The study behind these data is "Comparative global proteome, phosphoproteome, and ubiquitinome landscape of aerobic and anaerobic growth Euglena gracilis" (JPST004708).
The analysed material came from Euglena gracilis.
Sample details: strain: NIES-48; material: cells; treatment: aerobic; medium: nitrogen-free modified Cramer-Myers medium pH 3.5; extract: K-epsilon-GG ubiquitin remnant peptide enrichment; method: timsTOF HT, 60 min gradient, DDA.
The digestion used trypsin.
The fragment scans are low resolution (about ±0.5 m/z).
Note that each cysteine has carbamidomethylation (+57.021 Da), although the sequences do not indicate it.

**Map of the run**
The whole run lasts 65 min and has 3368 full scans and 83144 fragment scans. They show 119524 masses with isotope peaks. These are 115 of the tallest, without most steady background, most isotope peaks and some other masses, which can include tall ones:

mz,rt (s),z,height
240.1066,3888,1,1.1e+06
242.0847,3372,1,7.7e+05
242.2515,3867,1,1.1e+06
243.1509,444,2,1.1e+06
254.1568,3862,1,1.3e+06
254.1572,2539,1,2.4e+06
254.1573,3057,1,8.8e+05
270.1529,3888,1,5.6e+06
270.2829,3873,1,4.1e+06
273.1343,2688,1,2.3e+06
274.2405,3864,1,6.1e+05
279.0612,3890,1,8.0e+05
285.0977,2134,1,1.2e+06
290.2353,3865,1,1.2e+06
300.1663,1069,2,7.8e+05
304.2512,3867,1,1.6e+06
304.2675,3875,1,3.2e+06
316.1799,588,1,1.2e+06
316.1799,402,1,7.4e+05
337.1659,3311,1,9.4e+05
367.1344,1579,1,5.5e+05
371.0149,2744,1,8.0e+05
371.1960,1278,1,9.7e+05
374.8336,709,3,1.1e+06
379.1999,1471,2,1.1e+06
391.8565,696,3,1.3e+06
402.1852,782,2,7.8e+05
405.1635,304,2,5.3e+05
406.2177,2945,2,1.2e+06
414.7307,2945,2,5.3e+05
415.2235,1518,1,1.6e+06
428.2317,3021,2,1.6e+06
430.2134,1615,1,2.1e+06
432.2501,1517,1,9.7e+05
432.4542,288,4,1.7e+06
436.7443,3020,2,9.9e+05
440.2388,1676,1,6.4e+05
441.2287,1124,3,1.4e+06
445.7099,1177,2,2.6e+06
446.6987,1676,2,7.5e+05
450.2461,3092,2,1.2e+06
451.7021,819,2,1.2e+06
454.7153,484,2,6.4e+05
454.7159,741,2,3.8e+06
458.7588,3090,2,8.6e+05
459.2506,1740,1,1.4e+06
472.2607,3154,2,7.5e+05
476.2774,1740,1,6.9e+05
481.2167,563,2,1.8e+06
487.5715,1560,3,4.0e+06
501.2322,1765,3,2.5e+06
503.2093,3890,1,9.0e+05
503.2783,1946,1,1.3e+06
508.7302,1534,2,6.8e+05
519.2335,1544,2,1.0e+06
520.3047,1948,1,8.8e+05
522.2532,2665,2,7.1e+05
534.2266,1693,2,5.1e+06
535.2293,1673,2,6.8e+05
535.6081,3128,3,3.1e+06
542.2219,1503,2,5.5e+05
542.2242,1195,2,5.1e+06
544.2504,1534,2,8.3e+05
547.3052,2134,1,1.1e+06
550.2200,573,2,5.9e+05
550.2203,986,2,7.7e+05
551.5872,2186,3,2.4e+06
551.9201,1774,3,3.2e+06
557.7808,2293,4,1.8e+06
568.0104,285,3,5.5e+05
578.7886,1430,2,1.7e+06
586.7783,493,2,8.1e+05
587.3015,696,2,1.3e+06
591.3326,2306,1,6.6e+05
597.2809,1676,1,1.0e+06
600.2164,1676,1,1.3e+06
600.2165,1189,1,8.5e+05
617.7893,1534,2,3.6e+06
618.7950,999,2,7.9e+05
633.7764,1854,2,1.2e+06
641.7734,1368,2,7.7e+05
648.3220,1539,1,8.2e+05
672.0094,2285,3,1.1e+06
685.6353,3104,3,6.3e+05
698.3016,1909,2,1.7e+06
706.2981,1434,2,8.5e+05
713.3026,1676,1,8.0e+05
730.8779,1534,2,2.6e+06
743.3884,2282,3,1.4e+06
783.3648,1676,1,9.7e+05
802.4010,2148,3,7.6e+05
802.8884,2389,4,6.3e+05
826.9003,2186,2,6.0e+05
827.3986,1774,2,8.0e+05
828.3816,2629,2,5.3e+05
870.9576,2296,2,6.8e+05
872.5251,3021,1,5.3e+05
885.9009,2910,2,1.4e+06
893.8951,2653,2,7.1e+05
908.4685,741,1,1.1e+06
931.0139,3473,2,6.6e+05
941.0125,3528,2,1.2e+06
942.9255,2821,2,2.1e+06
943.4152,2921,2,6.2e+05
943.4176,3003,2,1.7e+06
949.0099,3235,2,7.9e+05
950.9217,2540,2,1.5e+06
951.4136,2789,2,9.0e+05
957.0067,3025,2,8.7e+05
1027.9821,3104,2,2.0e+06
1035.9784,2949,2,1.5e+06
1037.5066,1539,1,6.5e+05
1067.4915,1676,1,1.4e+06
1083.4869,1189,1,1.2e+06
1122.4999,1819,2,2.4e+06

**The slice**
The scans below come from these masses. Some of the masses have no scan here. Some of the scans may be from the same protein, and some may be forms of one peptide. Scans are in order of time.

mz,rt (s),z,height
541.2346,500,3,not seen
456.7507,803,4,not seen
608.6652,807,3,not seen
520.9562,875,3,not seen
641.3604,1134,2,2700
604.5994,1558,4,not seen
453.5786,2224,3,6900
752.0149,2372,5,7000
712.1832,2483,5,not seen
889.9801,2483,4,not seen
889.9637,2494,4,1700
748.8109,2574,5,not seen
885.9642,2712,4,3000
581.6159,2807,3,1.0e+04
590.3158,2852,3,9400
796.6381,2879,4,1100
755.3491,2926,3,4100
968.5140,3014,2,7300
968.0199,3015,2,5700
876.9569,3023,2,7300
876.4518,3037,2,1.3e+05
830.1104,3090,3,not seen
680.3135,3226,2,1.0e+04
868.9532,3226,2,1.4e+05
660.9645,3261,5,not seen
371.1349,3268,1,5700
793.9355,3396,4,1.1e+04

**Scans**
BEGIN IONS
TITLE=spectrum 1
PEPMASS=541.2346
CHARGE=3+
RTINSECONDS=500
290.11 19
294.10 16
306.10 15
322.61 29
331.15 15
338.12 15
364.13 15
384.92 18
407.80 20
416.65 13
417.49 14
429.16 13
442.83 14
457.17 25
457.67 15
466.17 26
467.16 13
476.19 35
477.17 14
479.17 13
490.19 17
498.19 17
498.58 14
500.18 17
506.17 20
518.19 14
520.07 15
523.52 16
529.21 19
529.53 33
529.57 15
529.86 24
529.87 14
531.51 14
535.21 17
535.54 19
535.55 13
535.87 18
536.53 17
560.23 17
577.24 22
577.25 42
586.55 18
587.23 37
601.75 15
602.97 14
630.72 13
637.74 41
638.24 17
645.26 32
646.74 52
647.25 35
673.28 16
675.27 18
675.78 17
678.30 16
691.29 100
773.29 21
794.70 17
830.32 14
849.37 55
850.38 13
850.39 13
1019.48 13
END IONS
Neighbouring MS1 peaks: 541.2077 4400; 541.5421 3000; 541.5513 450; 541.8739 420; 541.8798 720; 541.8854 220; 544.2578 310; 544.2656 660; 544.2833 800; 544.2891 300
Candidate peptides:
1) K(gg)SPCGEGTNTWDR | high, 99%
Protein: 40S small subunit ribosomal protein uS10 (A0A7L5NSX9, Euglena gracilis)
Peak annotations: y(2) (290.11); y(3) (476.19); y(4) (577.25); y(5) (691.29); y(7) (849.37); y(8)(2+) (490.19); y(9)(2+) (518.19); y(11)(2+) (646.74); b(4) (587.23); b(4)(2+) (294.10); b(5)(2+) (322.61); b(6) (773.29); b(7) (830.32); b(8)(2+) (466.17); y(4)-NH3 (560.23); y(5)-H2O (673.28); y(11)-H2O(2+) (637.74); prec-H2O(3+) (535.54); y(3)+i (477.17); y(7)+i (850.38)

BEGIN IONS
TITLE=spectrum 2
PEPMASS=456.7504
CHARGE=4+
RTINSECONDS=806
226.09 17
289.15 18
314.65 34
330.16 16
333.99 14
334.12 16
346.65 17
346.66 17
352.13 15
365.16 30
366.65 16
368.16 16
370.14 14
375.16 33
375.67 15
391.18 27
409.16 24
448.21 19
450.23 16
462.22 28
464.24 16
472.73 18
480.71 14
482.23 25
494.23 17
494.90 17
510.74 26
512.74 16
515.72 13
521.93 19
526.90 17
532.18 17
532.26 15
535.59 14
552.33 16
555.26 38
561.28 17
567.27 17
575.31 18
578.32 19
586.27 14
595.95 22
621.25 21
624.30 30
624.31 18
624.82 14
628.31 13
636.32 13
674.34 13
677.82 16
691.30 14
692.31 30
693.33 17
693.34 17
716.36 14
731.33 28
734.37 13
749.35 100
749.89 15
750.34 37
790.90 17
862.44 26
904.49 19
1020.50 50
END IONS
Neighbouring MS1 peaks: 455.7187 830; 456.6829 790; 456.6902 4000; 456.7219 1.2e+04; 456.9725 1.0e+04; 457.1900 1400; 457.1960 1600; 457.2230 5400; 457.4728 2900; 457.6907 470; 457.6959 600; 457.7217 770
Candidate peptides:
1) TKPHINIGTIGHVDHGK | high, 99%
Protein: Elongation factor Tu, chloroplastic (tufA, P02991, Euglena gracilis)
Peak annotations: y(5) (555.26); y(6) (692.31); y(7) (749.35); y(7)(2+) (375.16); y(8) (862.44); y(10) (1020.50); y(10)(2+) (510.74); y(12)(2+) (624.30); y(14)(2+) (749.89); b(4) (464.24); b(5)(2+) (289.15); b(6) (691.30); y(7)-H2O (731.33); y(6)(2+) or b(6)(2+) (346.65); y(9)(2+) or b(9)(2+) (482.23); y(11)(2+) or b(11)(2+) (567.27); y(6)-H2O or b(6)-NH3 (674.34); y(6)+i (693.33)

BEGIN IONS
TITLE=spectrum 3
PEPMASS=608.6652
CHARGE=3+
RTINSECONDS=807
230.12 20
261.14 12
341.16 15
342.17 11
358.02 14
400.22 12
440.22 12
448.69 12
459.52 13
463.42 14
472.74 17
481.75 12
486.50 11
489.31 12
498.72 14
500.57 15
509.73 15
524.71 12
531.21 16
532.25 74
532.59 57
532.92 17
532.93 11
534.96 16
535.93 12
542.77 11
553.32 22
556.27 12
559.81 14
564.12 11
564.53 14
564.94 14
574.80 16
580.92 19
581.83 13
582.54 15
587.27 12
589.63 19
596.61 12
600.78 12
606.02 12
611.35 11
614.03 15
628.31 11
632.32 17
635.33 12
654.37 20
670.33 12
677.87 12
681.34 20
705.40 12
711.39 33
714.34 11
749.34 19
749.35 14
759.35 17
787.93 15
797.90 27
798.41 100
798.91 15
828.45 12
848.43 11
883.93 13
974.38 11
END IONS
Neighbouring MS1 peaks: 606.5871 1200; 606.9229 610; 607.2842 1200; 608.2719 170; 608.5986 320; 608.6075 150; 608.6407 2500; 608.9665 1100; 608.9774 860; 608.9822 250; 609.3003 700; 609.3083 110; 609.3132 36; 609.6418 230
Candidate peptides:
1) TKPHINIGTIGHVDHGK | fairly high, 90%
Protein: Elongation factor Tu, chloroplastic (tufA, P02991, Euglena gracilis)
Peak annotations: y(3) (341.16); y(7) (749.35); y(15)(2+) (798.41); y(15)(3+) (532.25); b(2) (230.12); b(9)(2+) (481.75); b(12)(2+) (635.33)

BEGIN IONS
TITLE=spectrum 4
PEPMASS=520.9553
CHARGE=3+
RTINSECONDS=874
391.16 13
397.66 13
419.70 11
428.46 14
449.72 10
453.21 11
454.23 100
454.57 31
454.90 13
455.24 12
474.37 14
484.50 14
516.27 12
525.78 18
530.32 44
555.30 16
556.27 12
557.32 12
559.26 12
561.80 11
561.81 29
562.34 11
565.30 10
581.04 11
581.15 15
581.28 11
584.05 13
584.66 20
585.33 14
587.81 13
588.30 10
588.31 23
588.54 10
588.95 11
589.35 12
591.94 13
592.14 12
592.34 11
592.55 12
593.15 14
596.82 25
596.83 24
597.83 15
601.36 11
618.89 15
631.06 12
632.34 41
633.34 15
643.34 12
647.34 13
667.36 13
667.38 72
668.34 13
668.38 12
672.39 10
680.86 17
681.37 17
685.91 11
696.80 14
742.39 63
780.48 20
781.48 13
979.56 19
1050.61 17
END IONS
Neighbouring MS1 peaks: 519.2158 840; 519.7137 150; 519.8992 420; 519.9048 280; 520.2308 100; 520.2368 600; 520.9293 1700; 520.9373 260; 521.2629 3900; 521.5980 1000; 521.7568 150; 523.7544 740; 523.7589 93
Candidate peptides:
1) EAPAAAAAQIHK(gg)IR | high, 99%
Protein: 40S small subunit ribosomal protein uS10 (A0A7L5NSX9, Euglena gracilis)
Peak annotations: y(3) (530.32); y(4) (667.38); y(5) (780.48); y(7) (979.56); y(8) (1050.61); y(8)(2+) (525.78); y(10)(2+) (596.82); y(11)(2+) (632.34); y(12)(2+) (680.86); y(12)(3+) (454.23); b(9)(2+) (391.16); b(11)(2+) (516.27); y(4)+i (668.34)

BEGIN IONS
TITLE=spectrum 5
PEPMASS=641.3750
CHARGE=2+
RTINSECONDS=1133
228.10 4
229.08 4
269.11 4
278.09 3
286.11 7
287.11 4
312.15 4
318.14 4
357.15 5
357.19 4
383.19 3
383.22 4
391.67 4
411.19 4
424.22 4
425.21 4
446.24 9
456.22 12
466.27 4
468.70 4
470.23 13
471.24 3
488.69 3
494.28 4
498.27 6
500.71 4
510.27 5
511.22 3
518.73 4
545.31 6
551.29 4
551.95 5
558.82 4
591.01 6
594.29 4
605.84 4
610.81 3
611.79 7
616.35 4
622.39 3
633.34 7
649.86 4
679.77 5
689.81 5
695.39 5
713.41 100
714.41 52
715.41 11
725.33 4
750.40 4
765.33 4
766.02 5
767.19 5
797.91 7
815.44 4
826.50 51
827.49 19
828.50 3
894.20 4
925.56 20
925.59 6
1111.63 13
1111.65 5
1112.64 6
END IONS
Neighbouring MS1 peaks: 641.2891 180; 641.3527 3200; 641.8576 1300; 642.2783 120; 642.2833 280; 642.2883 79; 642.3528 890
Candidate peptides:
1) AVGEVLPAVK(gg)GK | low, 55%
2) AVGEVLPAVKGK(gg) | low, 40%
Too few site-determining ions to place the modification firmly.
Protein: Glyceraldehyde-3-phosphate dehydrogenase (gapC, Q43311, Euglena gracilis)
Peak annotations (top candidate): y(3) (446.24); y(4) (545.31); y(5) (616.35); y(6) (713.41); y(7) (826.50); y(8) (925.56); y(10) (1111.63); y(11)(2+) (605.84); b(3) (228.10); b(4) (357.15); b(5) (456.22); y(6)-H2O (695.39); b(6)-H2O (551.29); y(6)+i (714.41); y(7)+i (827.49)

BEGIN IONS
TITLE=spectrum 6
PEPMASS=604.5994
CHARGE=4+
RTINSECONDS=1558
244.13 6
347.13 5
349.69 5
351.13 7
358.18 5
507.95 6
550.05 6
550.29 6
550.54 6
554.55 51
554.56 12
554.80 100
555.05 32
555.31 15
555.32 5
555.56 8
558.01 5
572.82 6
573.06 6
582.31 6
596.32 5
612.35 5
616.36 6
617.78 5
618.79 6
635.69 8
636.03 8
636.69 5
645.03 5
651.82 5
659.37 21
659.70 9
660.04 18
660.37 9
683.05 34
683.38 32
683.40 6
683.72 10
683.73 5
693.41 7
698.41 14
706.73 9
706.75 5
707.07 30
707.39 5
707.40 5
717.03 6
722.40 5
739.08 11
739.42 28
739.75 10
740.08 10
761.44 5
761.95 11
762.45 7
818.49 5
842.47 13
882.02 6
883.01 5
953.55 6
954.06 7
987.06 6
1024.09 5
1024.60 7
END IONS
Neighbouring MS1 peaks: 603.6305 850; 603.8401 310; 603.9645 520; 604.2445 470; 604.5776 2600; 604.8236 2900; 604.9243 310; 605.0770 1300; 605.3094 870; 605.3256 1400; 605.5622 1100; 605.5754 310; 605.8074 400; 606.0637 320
Candidate peptides:
1) EAPAAAAAQIHKIRITLSSKNPK | high, 99%
Protein: 40S small subunit ribosomal protein uS10 (A0A7L5NSX9, Euglena gracilis)
Peak annotations: y(2) (244.13); y(3) (358.18); y(13)(2+) (761.95); y(15)(2+) (882.02); y(18)(3+) (659.37); y(19)(2+) (1024.09); y(19)(3+) (683.05); y(20)(3+) (707.07); y(21)(3+) (739.42); b(7) (582.31); b(4)-H2O (351.13)

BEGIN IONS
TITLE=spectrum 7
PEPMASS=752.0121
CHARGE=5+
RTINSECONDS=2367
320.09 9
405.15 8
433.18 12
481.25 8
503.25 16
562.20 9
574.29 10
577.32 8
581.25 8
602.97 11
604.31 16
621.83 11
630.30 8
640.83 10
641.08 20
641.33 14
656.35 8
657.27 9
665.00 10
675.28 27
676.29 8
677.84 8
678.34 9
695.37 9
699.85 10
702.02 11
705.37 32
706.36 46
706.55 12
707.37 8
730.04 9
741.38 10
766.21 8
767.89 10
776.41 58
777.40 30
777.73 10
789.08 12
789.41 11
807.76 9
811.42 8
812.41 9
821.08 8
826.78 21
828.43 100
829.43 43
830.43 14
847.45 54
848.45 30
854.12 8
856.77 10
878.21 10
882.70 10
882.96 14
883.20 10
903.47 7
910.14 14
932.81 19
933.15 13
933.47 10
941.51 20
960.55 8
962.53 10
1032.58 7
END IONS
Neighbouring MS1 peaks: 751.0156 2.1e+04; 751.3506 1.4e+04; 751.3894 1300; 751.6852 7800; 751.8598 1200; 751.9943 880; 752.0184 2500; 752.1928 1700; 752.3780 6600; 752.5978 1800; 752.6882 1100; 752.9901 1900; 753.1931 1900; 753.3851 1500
Candidate peptides:
1) TKPHINIGTIGHVDHGKTTLTAAITM(ox)ALAATGNSKAK | fairly high, 90%
Protein: Elongation factor Tu, chloroplastic (tufA, P02991, Euglena gracilis)
Peak annotations: y(4) (433.18); y(6) (604.31); y(7) (705.37); y(8) (776.41); y(9) (847.45); y(10) (960.55); y(16)(2+) (767.89); b(5) (577.32); b(9) (962.53); b(15)(2+) (811.42); y(8)+i (777.40); y(9)+i (848.45)

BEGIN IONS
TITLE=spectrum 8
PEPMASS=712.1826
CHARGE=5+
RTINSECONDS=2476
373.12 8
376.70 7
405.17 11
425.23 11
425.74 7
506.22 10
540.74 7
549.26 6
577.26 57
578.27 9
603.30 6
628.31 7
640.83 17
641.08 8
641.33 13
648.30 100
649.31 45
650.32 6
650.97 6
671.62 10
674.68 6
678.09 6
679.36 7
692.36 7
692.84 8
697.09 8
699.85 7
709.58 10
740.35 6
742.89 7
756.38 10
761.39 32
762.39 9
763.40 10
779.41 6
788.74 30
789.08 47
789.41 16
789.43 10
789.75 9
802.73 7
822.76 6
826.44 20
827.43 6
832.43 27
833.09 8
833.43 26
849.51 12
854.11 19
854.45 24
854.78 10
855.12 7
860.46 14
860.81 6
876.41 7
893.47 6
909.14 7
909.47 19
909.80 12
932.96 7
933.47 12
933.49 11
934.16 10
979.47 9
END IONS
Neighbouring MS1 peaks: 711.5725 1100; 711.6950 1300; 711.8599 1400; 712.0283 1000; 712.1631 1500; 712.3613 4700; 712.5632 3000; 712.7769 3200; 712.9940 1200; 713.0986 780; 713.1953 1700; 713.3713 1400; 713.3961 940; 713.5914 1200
Against scan 7, this peptide measures about 199.15 Da lighter. Moved by the same mass: scan 7's y(6) to 405.17 (y(4) here), y(7) to 506.22 (y(5) here), y(8) to 577.26 (y(6) here), y(9) to 648.30 (y(7) here), y(10) to 761.39 (y(8) here).
Candidate peptides:
1) TKPHINIGTIGHVDHGKTTLTAAITM(ox)ALAATGNSK | fairly high, 90%
Protein: Elongation factor Tu, chloroplastic (tufA, P02991, Euglena gracilis)
Peak annotations: y(4) (405.17); y(5) (506.22); y(6) (577.26); y(7) (648.30); y(8) (761.39); y(9) (832.43); y(10) (979.47); y(11)(2+) (540.74); y(18)(2+) (876.41); b(23)(3+) (789.08); b(26)(3+) (909.47); y(17)(2+) or b(24)(3+) (826.44); y(6)+i (578.27); y(7)+i (649.31); y(8)+i (762.39)

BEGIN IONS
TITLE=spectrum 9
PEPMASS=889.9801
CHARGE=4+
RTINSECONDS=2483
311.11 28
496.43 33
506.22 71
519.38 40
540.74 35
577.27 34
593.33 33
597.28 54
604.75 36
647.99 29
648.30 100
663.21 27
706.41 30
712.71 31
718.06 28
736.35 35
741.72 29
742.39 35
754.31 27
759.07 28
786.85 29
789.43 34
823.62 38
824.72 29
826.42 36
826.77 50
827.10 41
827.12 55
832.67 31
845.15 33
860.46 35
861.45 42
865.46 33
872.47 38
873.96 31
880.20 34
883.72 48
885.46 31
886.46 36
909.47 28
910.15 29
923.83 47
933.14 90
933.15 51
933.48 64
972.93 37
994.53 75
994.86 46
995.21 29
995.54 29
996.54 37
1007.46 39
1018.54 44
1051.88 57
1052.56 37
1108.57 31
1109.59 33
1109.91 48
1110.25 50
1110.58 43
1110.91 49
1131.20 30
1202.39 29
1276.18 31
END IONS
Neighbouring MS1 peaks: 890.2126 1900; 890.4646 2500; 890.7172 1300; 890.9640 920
Same neutral mass as scan 8, in a different charge state and at about the same time. The peaks in common include scan 8's b(26)(3+), y(5), y(7) and y(9).
Candidate peptides:
1) TKPHINIGTIGHVDHGKTTLTAAITM(ox)ALAATGNSK | high, 99%
Protein: Elongation factor Tu, chloroplastic (tufA, P02991, Euglena gracilis)
Peak annotations: y(5) (506.22); y(7) (648.30); y(9) (832.67); b(8) (861.45); b(14)(2+) (742.39); b(21)(3+) (741.72); b(26)(3+) (909.47); y(6) or b(5) (577.27); y(17)(2+) or b(24)(3+) (826.42); b(29)(3+) or y(30)(3+) (994.53); prec-H2O(4+) (885.46)

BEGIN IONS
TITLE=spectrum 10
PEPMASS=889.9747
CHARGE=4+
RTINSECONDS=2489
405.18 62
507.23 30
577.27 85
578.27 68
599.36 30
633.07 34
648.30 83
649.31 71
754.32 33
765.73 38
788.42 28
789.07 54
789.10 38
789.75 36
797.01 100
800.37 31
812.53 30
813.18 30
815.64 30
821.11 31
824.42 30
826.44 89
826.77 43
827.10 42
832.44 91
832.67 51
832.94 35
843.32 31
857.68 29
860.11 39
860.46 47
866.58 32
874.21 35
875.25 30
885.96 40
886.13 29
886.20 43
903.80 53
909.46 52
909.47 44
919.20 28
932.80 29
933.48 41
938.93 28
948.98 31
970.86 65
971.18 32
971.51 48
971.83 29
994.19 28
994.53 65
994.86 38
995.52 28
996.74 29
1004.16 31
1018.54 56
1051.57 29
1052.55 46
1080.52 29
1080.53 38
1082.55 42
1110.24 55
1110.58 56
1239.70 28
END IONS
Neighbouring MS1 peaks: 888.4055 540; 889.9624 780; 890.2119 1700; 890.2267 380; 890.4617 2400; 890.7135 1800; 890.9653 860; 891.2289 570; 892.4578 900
The same neutral mass as scan 8, in a different charge state and at about the same time. The peaks in common include scan 8's y(4), y(6), y(7) and y(9).
Candidate peptides:
1) TKPHINIGTIGHVDHGKTTLTAAITM(ox)ALAATGNSK | fairly high, 90%
Protein: Elongation factor Tu, chloroplastic (tufA, P02991, Euglena gracilis)
Peak annotations: y(4) (405.18); y(6) (577.27); y(7) (648.30); y(9) (832.44); y(11) (1080.53); b(17)(2+) (903.80); b(27)(3+) (932.80); b(31)(3+) (1051.57); y(30)(3+) or b(29)(3+) (994.19)

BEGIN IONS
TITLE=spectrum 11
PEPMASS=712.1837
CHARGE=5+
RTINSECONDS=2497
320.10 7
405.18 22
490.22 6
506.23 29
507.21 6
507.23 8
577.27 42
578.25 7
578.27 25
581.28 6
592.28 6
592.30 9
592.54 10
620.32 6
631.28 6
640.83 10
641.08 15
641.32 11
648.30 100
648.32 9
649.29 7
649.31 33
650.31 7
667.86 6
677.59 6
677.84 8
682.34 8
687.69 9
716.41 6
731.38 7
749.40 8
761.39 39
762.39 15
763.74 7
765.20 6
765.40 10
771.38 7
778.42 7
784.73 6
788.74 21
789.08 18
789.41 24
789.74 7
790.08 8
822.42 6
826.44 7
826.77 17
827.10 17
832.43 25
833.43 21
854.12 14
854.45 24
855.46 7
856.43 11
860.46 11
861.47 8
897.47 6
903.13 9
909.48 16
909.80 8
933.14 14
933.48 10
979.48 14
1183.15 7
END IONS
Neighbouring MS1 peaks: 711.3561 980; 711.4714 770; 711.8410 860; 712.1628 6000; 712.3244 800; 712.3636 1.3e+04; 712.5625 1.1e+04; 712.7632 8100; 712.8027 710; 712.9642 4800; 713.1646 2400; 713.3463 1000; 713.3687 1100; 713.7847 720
Same precursor as scan 8 and at about the same time. Shared peaks include scan 8's b(23)(3+), y(4), y(5), y(6), y(7), y(8), y(9) and y(10).
Candidate peptides:
1) TKPHINIGTIGHVDHGKTTLTAAITM(ox)ALAATGNSK | fairly high, 90%
Protein: Elongation factor Tu, chloroplastic (tufA, P02991, Euglena gracilis)
Peak annotations: y(4) (405.18); y(5) (506.23); y(6) (577.27); y(7) (648.30); y(8) (761.39); y(9) (832.43); y(10) (979.48); y(10)(2+) (490.22); b(22)(3+) (765.40); b(23)(3+) (788.74); b(24)(3+) (826.77); b(27)(3+) (933.14); y(7)-NH3 (631.28); y(5)+i (507.21); y(6)+i (578.25); y(8)+i (762.39)

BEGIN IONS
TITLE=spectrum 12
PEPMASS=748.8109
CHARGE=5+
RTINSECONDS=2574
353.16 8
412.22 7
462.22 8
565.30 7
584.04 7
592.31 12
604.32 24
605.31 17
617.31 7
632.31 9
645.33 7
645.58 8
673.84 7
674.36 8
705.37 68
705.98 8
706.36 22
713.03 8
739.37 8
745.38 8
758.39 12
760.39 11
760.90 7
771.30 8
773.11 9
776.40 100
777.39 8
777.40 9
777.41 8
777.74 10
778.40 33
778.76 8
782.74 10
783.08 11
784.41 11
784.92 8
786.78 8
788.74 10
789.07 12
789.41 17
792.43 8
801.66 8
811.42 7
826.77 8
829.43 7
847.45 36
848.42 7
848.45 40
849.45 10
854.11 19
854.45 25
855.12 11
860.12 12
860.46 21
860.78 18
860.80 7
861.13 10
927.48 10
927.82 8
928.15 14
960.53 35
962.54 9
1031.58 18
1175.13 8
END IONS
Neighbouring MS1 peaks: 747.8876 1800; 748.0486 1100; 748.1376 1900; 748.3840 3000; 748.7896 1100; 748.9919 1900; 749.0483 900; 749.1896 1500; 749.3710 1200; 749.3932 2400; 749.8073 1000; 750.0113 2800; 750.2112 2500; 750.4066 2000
Compared with scan 7, this peptide measures about 16.01 Da lighter. Shared peaks include scan 7's b(9), y(6), y(7), y(8), y(9) and y(10).
Candidate peptides:
1) TKPHINIGTIGHVDHGKTTLTAAITMALAATGNSKAK | fairly high, 90%
Protein: Elongation factor Tu, chloroplastic (tufA, P02991, Euglena gracilis)
Peak annotations: y(6) (604.32); y(7) (705.37); y(7)(2+) (353.16); y(8) (776.40); y(9) (847.45); y(10) (960.53); y(11) (1031.58); y(13)(2+) (632.31); b(9) (962.54); b(23)(3+) (789.07); b(25)(3+) (860.46); y(8)-H2O (758.39); y(9)-H2O (829.43); b(6)-NH3 (674.36); y(8)+i (777.39); y(9)+i (848.42)

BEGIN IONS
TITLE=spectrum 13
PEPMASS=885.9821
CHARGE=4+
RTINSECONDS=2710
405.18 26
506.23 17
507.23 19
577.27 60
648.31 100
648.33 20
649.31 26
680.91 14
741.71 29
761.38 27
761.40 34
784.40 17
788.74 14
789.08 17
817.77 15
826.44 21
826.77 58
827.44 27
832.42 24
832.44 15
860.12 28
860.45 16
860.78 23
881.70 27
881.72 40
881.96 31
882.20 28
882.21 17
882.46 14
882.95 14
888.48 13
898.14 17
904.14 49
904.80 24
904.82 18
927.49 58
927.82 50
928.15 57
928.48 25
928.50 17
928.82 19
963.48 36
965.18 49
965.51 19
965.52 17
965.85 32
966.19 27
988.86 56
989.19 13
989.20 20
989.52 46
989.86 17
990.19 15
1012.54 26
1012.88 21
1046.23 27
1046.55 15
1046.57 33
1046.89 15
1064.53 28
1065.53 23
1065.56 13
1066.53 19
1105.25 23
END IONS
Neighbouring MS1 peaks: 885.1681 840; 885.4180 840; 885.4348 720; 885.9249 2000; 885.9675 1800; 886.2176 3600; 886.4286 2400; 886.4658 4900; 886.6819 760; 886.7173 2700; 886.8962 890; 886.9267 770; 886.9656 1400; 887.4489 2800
Compared with scan 10, the neutral mass is about 15.97 Da lighter. Recurring here: scan 10's y(4), y(6), y(7) and y(9). Shifted by that mass, divided by the ion's charge: that scan's b(27)(3+) to 927.49, y(11) to 1064.53.
Candidate peptides:
1) TKPHINIGTIGHVDHGKTTLTAAITMALAATGNSK | fairly high, 90%
Protein: Elongation factor Tu, chloroplastic (tufA, P02991, Euglena gracilis)
Peak annotations: y(4) (405.18); y(5) (506.23); y(6) (577.27); y(7) (648.31); y(8) (761.40); y(9) (832.42); y(10) (963.48); y(11) (1064.53); b(24)(3+) (826.77); b(27)(3+) (927.49); b(28)(3+) (965.18); y(30)(3+) or b(29)(3+) (988.86); y(11)-H2O or b(31)(3+) (1046.55); prec-H2O(4+) (881.72); y(11)+i (1065.53)

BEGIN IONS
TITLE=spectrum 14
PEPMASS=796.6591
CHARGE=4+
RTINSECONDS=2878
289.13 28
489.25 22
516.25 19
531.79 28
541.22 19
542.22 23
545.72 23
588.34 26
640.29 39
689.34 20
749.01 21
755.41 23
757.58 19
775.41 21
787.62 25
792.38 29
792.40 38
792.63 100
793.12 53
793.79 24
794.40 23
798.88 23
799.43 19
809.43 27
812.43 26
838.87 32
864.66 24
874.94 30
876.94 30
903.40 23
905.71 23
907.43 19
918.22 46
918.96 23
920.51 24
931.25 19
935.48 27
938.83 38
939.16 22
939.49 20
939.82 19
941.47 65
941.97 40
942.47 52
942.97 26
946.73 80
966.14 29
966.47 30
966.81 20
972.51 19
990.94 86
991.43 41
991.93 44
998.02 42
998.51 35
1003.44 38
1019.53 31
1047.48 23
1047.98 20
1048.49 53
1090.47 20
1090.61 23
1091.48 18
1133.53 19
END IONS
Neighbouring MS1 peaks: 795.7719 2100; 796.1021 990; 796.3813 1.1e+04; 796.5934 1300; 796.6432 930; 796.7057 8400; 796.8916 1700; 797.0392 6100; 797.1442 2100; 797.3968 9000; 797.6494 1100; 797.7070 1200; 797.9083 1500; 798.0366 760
Candidate peptides:
1) KASQTYLKGILGFTDEELVSTDFVHDNR | high, 99%
Protein: Glyceraldehyde-3-phosphate dehydrogenase (gapC, Q43311, Euglena gracilis)
Peak annotations: y(2) (289.13); y(4) (541.22); y(5) (640.29); y(8) (1003.44); y(9) (1090.47); y(14)(2+) (838.87); y(17)(2+) (990.94); y(25)(3+) (966.81); y(27)(3+) (1019.53); b(5) (516.25); b(7) (792.38); b(8) (920.51); b(9)(2+) (489.25); b(10) (1090.61); b(15)(2+) (812.43); b(16)(2+) (876.94); b(17)(2+) (941.47); b(18)(2+) (998.02); b(7)-NH3 (775.41); y(9)(2+) or b(10)(2+) (545.72); y(18)(2+) or b(19)(2+) (1047.48); b(10)+i (1091.48)

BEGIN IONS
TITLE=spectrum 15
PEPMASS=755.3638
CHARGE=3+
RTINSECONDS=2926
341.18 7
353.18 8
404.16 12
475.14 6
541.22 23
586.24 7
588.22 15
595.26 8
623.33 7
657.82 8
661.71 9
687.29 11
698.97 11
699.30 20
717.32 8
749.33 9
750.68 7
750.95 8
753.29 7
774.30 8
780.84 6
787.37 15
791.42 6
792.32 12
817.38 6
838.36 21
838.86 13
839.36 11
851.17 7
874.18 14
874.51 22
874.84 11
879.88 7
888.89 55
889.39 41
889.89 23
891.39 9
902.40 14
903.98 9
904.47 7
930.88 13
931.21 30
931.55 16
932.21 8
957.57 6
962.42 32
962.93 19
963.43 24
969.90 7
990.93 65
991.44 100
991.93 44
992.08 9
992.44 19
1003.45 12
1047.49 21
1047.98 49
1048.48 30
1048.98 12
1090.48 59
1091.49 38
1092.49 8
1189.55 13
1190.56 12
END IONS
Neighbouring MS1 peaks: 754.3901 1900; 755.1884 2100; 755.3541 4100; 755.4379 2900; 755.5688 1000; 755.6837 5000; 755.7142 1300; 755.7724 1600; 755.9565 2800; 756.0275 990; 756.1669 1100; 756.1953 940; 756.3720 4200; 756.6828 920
Compared with scan 14, this peptide measures about 919.54 Da lighter. Recurring here: that scan's y(4), y(8) and y(9).
Candidate peptides:
1) GILGFTDEELVSTDFVHDNR | high, 99%
Protein: Glyceraldehyde-3-phosphate dehydrogenase (gapC, Q43311, Euglena gracilis)
Peak annotations: y(3) (404.16); y(4) (541.22); y(6) (787.37); y(7) (902.40); y(8) (1003.45); y(9) (1090.48); y(10) (1189.55); y(10)(2+) (595.26); y(13)(2+) (780.84); y(14)(2+) (838.36); y(15)(2+) (888.89); y(16)(2+) (962.93); y(17)(2+) (991.44); y(18)(2+) (1047.98); y(18)(3+) (698.97); b(4) (341.18); b(17)(2+) (931.21); y(10)-H2O(2+) (586.24); y(15)-H2O(2+) (879.88); prec-H2O(3+) (749.33); y(9)+i (1091.49); y(10)+i (1190.56)

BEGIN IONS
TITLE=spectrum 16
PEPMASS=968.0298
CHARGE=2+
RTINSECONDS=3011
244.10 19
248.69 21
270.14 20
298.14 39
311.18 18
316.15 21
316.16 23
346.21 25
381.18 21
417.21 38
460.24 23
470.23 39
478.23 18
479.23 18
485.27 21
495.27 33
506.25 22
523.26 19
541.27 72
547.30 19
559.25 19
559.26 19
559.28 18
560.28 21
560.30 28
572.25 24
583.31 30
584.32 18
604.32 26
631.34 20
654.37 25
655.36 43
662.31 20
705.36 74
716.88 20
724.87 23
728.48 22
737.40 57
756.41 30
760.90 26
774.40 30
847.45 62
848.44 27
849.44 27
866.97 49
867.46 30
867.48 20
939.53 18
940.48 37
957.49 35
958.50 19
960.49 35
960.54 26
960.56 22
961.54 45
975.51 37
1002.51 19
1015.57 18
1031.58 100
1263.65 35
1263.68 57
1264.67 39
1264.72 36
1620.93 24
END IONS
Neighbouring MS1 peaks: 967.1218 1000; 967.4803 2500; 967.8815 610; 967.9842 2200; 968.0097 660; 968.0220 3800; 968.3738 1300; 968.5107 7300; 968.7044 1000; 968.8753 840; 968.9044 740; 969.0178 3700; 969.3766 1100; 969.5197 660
Against scan 12, the neutral mass is about 1804.97 Da lighter. The peaks in common include scan 12's y(6), y(7), y(9), y(10) and y(11).
Candidate peptides:
1) TTLTAAITMALAATGNSKAK | high, 99%
Protein: Elongation factor Tu, chloroplastic (tufA, P02991, Euglena gracilis)
Peak annotations: y(3) (346.21); y(5) (547.30); y(6) (604.32); y(7) (705.36); y(9) (847.45); y(10) (960.49); y(11) (1031.58); y(13) (1263.68); y(15)(2+) (724.87); y(18)(2+) (866.97); b(3) (316.16); b(4) (417.21); b(6) (559.25); b(10) (975.51); b(3)-H2O (298.14); b(5)-H2O (470.23); b(6)-H2O (541.27); b(7)-H2O (654.37); b(10)-H2O (957.49); a(5) (460.24); y(9)+i (848.44); b(10)-H2O+i (958.50); y(13)+i (1264.67)

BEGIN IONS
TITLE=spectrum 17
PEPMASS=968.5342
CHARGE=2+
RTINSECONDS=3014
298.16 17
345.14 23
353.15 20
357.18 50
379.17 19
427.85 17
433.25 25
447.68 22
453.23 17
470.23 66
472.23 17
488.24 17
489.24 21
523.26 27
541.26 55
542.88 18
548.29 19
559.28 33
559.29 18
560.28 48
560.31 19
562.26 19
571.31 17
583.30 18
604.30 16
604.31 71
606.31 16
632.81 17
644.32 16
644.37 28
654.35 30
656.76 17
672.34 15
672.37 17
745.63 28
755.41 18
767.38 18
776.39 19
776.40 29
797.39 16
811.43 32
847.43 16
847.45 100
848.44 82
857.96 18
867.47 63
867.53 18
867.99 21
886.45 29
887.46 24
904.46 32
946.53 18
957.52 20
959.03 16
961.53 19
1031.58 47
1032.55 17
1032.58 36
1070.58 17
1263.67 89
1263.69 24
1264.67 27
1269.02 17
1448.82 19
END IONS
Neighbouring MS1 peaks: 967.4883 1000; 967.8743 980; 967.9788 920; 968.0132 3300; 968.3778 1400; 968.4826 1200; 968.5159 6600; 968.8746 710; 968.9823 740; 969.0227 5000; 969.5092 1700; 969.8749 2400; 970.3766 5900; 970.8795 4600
Candidate peptides:
1) TTLTAAITMALAATGNSKAK isolated at M+1 | low, 45%
2) TTLTAAITMALAATGN(deam)SKAK | low, 45%
A deamidated peptide is hard to tell from a heavier isotope of the unmodified one.
Protein: Elongation factor Tu, chloroplastic (tufA, P02991, Euglena gracilis)
Peak annotations (top candidate): y(4) (433.25); y(6) (604.31); y(8) (776.40); y(9) (847.45); y(11) (1031.58); y(13) (1263.67); y(18)(2+) (867.47); b(5) (488.24); b(6) (559.28); b(7) (672.37); b(9) (904.46); b(3)-H2O (298.16); b(5)-H2O (470.23); b(6)-H2O (541.26); b(7)-H2O (654.35); b(8)-H2O (755.41); b(9)-H2O (886.45); b(10)-H2O (957.52); b(11)-H2O (1070.58); a(7) (644.37); prec-H2O(2+) (959.03); y(11)+i (1032.55)

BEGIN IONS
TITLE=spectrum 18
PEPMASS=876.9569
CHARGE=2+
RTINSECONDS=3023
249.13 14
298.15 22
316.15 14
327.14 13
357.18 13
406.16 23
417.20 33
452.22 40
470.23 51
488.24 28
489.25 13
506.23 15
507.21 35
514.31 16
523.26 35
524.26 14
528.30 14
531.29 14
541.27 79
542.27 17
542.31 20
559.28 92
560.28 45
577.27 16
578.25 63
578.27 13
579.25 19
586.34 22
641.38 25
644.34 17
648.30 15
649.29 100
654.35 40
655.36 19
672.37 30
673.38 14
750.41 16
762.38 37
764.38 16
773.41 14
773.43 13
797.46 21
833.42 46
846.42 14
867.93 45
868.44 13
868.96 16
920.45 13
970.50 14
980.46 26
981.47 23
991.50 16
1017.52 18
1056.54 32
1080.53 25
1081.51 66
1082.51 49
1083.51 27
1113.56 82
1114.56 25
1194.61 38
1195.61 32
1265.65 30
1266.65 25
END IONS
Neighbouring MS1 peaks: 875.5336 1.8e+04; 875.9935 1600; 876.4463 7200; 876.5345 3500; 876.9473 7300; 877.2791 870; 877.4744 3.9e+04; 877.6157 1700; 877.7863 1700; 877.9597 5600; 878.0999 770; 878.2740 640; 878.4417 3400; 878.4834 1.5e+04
Against scan 16, this peptide measures about 182.15 Da lighter. Shared peaks include that scan's b(3), b(4) and b(6). Shifted by that mass: that scan's y(13) to 1081.51 (y(11) here).
Candidate peptides:
1) TTLTAAITM(ox)ALAATGN(deam)SK | fairly high, 95%
Protein: Elongation factor Tu, chloroplastic (tufA, P02991, Euglena gracilis)
Peak annotations: y(4) (406.16); y(5) (507.21); y(6) (578.25); y(7) (649.29); y(8) (762.38); y(9) (833.42); y(10) (980.46); y(11) (1081.51); y(12) (1194.61); y(13) (1265.65); b(3) (316.15); b(4) (417.20); b(5) (488.24); b(6) (559.28); b(7) (672.37); b(8) (773.41); b(9) (920.45); b(10) (991.50); b(3)-H2O (298.15); b(5)-H2O (470.23); b(7)-H2O (654.35); a(6) (531.29); a(7) (644.34); b(6)-H2O or y(11)(2+) (541.27); prec-H2O(2+) (867.93); b(6)+i (560.28); b(7)-H2O+i (655.36); b(7)+i (673.38); y(11)+i (1082.51); y(12)+i (1195.61); y(13)+i (1266.65)

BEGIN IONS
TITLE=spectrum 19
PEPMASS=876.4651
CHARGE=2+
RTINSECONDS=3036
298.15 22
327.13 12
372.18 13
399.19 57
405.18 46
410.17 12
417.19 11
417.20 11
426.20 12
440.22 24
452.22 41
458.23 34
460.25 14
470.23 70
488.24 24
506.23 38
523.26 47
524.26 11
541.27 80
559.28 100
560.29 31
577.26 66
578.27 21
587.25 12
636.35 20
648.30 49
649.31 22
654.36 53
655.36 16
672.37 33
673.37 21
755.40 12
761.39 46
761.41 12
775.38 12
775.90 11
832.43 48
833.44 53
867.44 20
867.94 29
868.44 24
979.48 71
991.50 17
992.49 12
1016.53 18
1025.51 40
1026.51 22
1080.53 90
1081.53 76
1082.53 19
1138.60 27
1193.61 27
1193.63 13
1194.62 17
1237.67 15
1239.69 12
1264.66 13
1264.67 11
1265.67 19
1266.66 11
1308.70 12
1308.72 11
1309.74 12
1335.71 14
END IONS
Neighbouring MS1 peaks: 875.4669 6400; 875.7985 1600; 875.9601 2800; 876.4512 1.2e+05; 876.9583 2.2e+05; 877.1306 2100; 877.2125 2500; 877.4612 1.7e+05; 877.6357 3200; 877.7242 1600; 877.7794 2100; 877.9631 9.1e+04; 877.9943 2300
Compared with scan 18, this peptide measures about 0.98 Da lighter. Recurring here: that scan's b(4), b(5), b(6), b(7) and b(10).
Candidate peptides:
1) TTLTAAITM(ox)ALAATGNSK | high, 99%
Protein: Elongation factor Tu, chloroplastic (tufA, P02991, Euglena gracilis)
Peak annotations: y(4) (405.18); y(5) (506.23); y(6) (577.26); y(7) (648.30); y(8) (761.39); y(9) (832.43); y(10) (979.48); y(11) (1080.53); y(12) (1193.61); y(13) (1264.66); y(14) (1335.71); y(16)(2+) (775.38); b(4) (417.19); b(5) (488.24); b(6) (559.28); b(7) (672.37); b(10) (991.50); b(3)-H2O (298.15); b(4)-H2O (399.19); b(5)-H2O (470.23); b(7)-H2O (654.36); b(8)-H2O (755.40); a(5) (460.25); b(6)-H2O or y(11)(2+) (541.27); prec-H2O(2+) (867.44); b(6)+i (560.29); y(6)+i (578.27); y(7)+i (649.31); b(7)-H2O+i (655.36); b(10)+i (992.49); y(11)+i (1081.53)

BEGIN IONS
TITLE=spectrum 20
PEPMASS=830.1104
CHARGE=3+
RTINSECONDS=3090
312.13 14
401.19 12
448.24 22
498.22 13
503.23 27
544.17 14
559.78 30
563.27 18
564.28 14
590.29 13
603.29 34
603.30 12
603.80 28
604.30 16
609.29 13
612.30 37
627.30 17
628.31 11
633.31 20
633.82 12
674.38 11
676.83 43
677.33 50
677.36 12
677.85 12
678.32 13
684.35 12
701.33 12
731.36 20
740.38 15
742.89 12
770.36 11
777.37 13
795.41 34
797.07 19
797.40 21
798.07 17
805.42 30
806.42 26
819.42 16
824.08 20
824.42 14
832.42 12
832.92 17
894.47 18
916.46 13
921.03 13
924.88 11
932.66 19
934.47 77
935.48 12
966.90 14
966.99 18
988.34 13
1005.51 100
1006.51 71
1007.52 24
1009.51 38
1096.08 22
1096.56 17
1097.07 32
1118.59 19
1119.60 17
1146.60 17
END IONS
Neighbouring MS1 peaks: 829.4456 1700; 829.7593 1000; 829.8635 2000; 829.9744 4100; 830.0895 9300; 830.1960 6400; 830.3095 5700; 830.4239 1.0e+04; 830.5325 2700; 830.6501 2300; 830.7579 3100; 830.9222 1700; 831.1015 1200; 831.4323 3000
Candidate peptides:
1) VPTPDVSVVDLTFLAEK(gg)DTSIK | high, 98%
Protein: Glyceraldehyde-3-phosphate dehydrogenase (gapC, Q43311, Euglena gracilis)
Peak annotations: y(4) (448.24); y(5) (563.27); y(6) (805.42); y(7) (934.47); y(8) (1005.51); y(8)(2+) (503.23); y(9) (1118.59); y(10)(2+) (633.31); y(11)(2+) (684.35); y(12)(2+) (740.38); y(19)(2+) (1096.08); y(20)(2+) (1146.60); b(6) (609.29); b(8) (795.41); b(9) (894.47); b(10) (1009.51); b(12)(2+) (612.30); b(14)(2+) (742.89); y(7)-H2O (916.46); b(8)-H2O (777.37); b(12)-H2O(2+) (603.29); b(13)-H2O(2+) (676.83); y(19)(3+) or y(12)-H2O(2+) (731.36); prec-H2O(3+) (824.42); y(7)+i (935.48); y(8)+i (1006.51)

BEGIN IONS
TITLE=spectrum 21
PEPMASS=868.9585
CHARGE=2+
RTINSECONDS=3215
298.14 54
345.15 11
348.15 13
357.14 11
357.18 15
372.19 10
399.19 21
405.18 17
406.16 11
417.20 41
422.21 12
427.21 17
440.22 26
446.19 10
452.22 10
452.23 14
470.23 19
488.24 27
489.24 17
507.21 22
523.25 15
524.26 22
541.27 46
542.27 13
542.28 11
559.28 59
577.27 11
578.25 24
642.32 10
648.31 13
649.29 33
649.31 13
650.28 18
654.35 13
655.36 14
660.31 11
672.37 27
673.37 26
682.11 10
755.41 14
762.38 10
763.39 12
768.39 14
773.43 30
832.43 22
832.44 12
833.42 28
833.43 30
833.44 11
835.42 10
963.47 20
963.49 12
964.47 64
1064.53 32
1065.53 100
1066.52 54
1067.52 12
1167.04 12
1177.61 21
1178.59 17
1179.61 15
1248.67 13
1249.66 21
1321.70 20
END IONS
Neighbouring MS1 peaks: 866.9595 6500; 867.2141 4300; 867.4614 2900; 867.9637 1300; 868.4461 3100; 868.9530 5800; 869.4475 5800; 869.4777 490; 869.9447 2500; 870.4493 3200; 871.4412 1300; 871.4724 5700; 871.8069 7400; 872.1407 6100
Relative to scan 18, this peptide measures about 16.00 Da lighter. The peaks in common include that scan's b(7), b(8), y(4), y(5), y(6), y(7), y(8) and y(9). Shifted by that mass: that scan's y(10) to 964.47, y(11) to 1065.53, y(12) to 1178.59, y(13) to 1249.66.
Candidate peptides:
1) TTLTAAITMALAATGN(deam)SK | fairly high, 90%
Protein: Elongation factor Tu, chloroplastic (tufA, P02991, Euglena gracilis)
Peak annotations: y(4) (406.16); y(5) (507.21); y(6) (578.25); y(7) (649.29); y(8) (762.38); y(9) (833.43); y(10) (964.47); y(11) (1065.53); y(12) (1178.59); y(13) (1249.66); b(4) (417.20); b(5) (488.24); b(6) (559.28); b(7) (672.37); b(8) (773.43); b(3)-H2O (298.14); b(4)-H2O (399.19); b(5)-H2O (470.23); b(6)-H2O (541.27); b(7)-H2O (654.35); b(8)-H2O (755.41); b(6)-H2O+i (542.27); y(11)+i (1066.52); y(12)+i (1179.61)

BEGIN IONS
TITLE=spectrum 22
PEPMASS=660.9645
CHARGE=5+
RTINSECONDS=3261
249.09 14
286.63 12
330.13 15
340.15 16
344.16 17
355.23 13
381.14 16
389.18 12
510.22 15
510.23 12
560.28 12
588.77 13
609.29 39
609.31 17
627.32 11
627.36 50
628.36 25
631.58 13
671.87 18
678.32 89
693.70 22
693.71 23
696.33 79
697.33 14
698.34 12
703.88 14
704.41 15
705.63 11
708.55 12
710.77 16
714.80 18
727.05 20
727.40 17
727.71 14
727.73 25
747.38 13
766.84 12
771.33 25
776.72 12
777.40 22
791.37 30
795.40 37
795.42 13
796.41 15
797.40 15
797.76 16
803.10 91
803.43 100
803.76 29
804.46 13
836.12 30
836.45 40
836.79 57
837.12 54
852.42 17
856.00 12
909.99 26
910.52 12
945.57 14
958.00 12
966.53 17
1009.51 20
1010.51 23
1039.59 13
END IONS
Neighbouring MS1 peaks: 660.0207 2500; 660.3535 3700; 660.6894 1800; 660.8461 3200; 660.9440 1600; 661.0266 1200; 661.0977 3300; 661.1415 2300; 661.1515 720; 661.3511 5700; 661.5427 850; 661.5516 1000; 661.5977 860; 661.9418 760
Relative to scan 20, this peptide measures about 812.48 Da heavier. Recurring here: scan 20's b(6), b(8) and b(10). Shifted by that mass, divided by the ion's charge: that scan's y(10)(2+) to 1039.59 (y(18)(2+) here).
Candidate peptides:
1) VPTPDVSVVDLTFLAEKDTSIKEIDSLLKK | fairly high, 90%
Protein: Glyceraldehyde-3-phosphate dehydrogenase (gapC, Q43311, Euglena gracilis)
Peak annotations: y(8) (945.57); y(18)(2+) (1039.59); y(21)(3+) (803.43); y(22)(3+) (836.45); b(5) (510.22); b(6) (609.29); b(7) (696.33); b(8) (795.40); b(10) (1009.51); b(7)-H2O (678.32); b(8)-H2O (777.40); b(7)+i (697.33)

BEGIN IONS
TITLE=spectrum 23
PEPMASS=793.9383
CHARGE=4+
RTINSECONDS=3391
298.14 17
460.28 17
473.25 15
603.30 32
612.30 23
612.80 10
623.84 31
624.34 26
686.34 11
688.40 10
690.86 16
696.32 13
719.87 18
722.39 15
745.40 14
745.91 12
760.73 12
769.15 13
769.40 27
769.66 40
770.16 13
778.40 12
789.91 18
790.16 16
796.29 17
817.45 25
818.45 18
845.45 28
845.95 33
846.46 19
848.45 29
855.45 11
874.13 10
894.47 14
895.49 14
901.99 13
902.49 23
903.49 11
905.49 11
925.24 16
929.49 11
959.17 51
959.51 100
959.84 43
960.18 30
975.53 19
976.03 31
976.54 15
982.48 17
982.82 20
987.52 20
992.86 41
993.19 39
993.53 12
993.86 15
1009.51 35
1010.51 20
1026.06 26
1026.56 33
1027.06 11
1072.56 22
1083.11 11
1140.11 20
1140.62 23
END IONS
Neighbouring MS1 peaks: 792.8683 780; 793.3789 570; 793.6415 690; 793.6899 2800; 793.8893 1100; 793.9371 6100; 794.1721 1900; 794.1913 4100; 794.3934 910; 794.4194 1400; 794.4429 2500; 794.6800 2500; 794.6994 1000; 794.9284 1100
Compared with scan 22, the neutral mass is about 128.06 Da lighter. Recurring here: that scan's b(7) and b(10). Shifted by that mass, divided by the ion's charge: scan 22's y(8) to 817.45 (y(7) here), y(18)(2+) to 976.03 (y(17)(2+) here).
Candidate peptides:
1) VPTPDVSVVDLTFLAEKDTSIKEIDSLLK | high, 99%
Protein: Glyceraldehyde-3-phosphate dehydrogenase (gapC, Q43311, Euglena gracilis)
Peak annotations: y(4) (460.28); y(6) (688.40); y(7) (817.45); y(11)(2+) (623.84); y(15)(2+) (845.95); y(16)(2+) (902.49); y(17)(2+) (976.03); y(18)(2+) (1026.56); y(19)(2+) (1083.11); y(20)(2+) (1140.62); y(26)(3+) (959.51); y(27)(3+) (992.86); b(3) (298.14); b(7) (696.32); b(9) (894.47); b(10) (1009.51); b(15)-H2O(2+) (769.15); b(10)+i (1010.51)

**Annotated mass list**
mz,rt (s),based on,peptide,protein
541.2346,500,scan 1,K(gg)SPCGEGTNTWDR,40S small subunit ribosomal protein uS10 (A0A7L5NSX9)
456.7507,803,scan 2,TKPHINIGTIGHVDHGK,tufA
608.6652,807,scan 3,TKPHINIGTIGHVDHGK,tufA
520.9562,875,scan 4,EAPAAAAAQIHK(gg)IR,40S small subunit ribosomal protein uS10 (A0A7L5NSX9)
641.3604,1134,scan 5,AVGEVLPAVK(gg)GK (site uncertain),gapC
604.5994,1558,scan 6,EAPAAAAAQIHKIRITLSSKNPK,40S small subunit ribosomal protein uS10 (A0A7L5NSX9)
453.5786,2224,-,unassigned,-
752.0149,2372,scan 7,TKPHINIGTIGHVDHGKTTLTAAITM(ox)ALAATGNSKAK,tufA
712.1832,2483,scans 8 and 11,TKPHINIGTIGHVDHGKTTLTAAITM(ox)ALAATGNSK,tufA
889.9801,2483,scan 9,TKPHINIGTIGHVDHGKTTLTAAITM(ox)ALAATGNSK,tufA
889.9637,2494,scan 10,TKPHINIGTIGHVDHGKTTLTAAITM(ox)ALAATGNSK,tufA
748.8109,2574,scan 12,TKPHINIGTIGHVDHGKTTLTAAITMALAATGNSKAK,tufA
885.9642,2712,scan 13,TKPHINIGTIGHVDHGKTTLTAAITMALAATGNSK,tufA
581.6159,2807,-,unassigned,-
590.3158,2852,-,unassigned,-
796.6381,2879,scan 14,KASQTYLKGILGFTDEELVSTDFVHDNR,gapC
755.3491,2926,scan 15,GILGFTDEELVSTDFVHDNR,gapC
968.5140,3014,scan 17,TTLTAAITMALAATGNSKAK isolated at M+1 (uncertain),tufA
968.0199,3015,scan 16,TTLTAAITMALAATGNSKAK,tufA
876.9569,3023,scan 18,TTLTAAITM(ox)ALAATGN(deam)SK,tufA
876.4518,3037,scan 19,TTLTAAITM(ox)ALAATGNSK,tufA
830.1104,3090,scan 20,VPTPDVSVVDLTFLAEK(gg)DTSIK,gapC
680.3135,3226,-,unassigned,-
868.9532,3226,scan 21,TTLTAAITMALAATGN(deam)SK,tufA
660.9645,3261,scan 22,VPTPDVSVVDLTFLAEKDTSIKEIDSLLKK,gapC
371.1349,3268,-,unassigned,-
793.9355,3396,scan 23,VPTPDVSVVDLTFLAEKDTSIKEIDSLLK,gapC

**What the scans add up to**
- Scans 1, 4 and 6: 3 peptides of 40S small subunit ribosomal protein uS10 (A0A7L5NSX9, Euglena gracilis). These scans cover residues 10-32 and 69-81 of its 121 residues.
- Scans 2, 3, 7, 8, 9, 10, 11, 12, 13, 16, 17, 18, 19 and 21: 5 peptides of Elongation factor Tu, chloroplastic (tufA, P02991, Euglena gracilis). These scans cover residues 9-45 of its 409 residues.
- Scans 5, 14, 15, 20, 22 and 23: 6 peptides of Glyceraldehyde-3-phosphate dehydrogenase (gapC, Q43311, Euglena gracilis). These scans cover residues 231-242 and 250-306 of its 353 residues.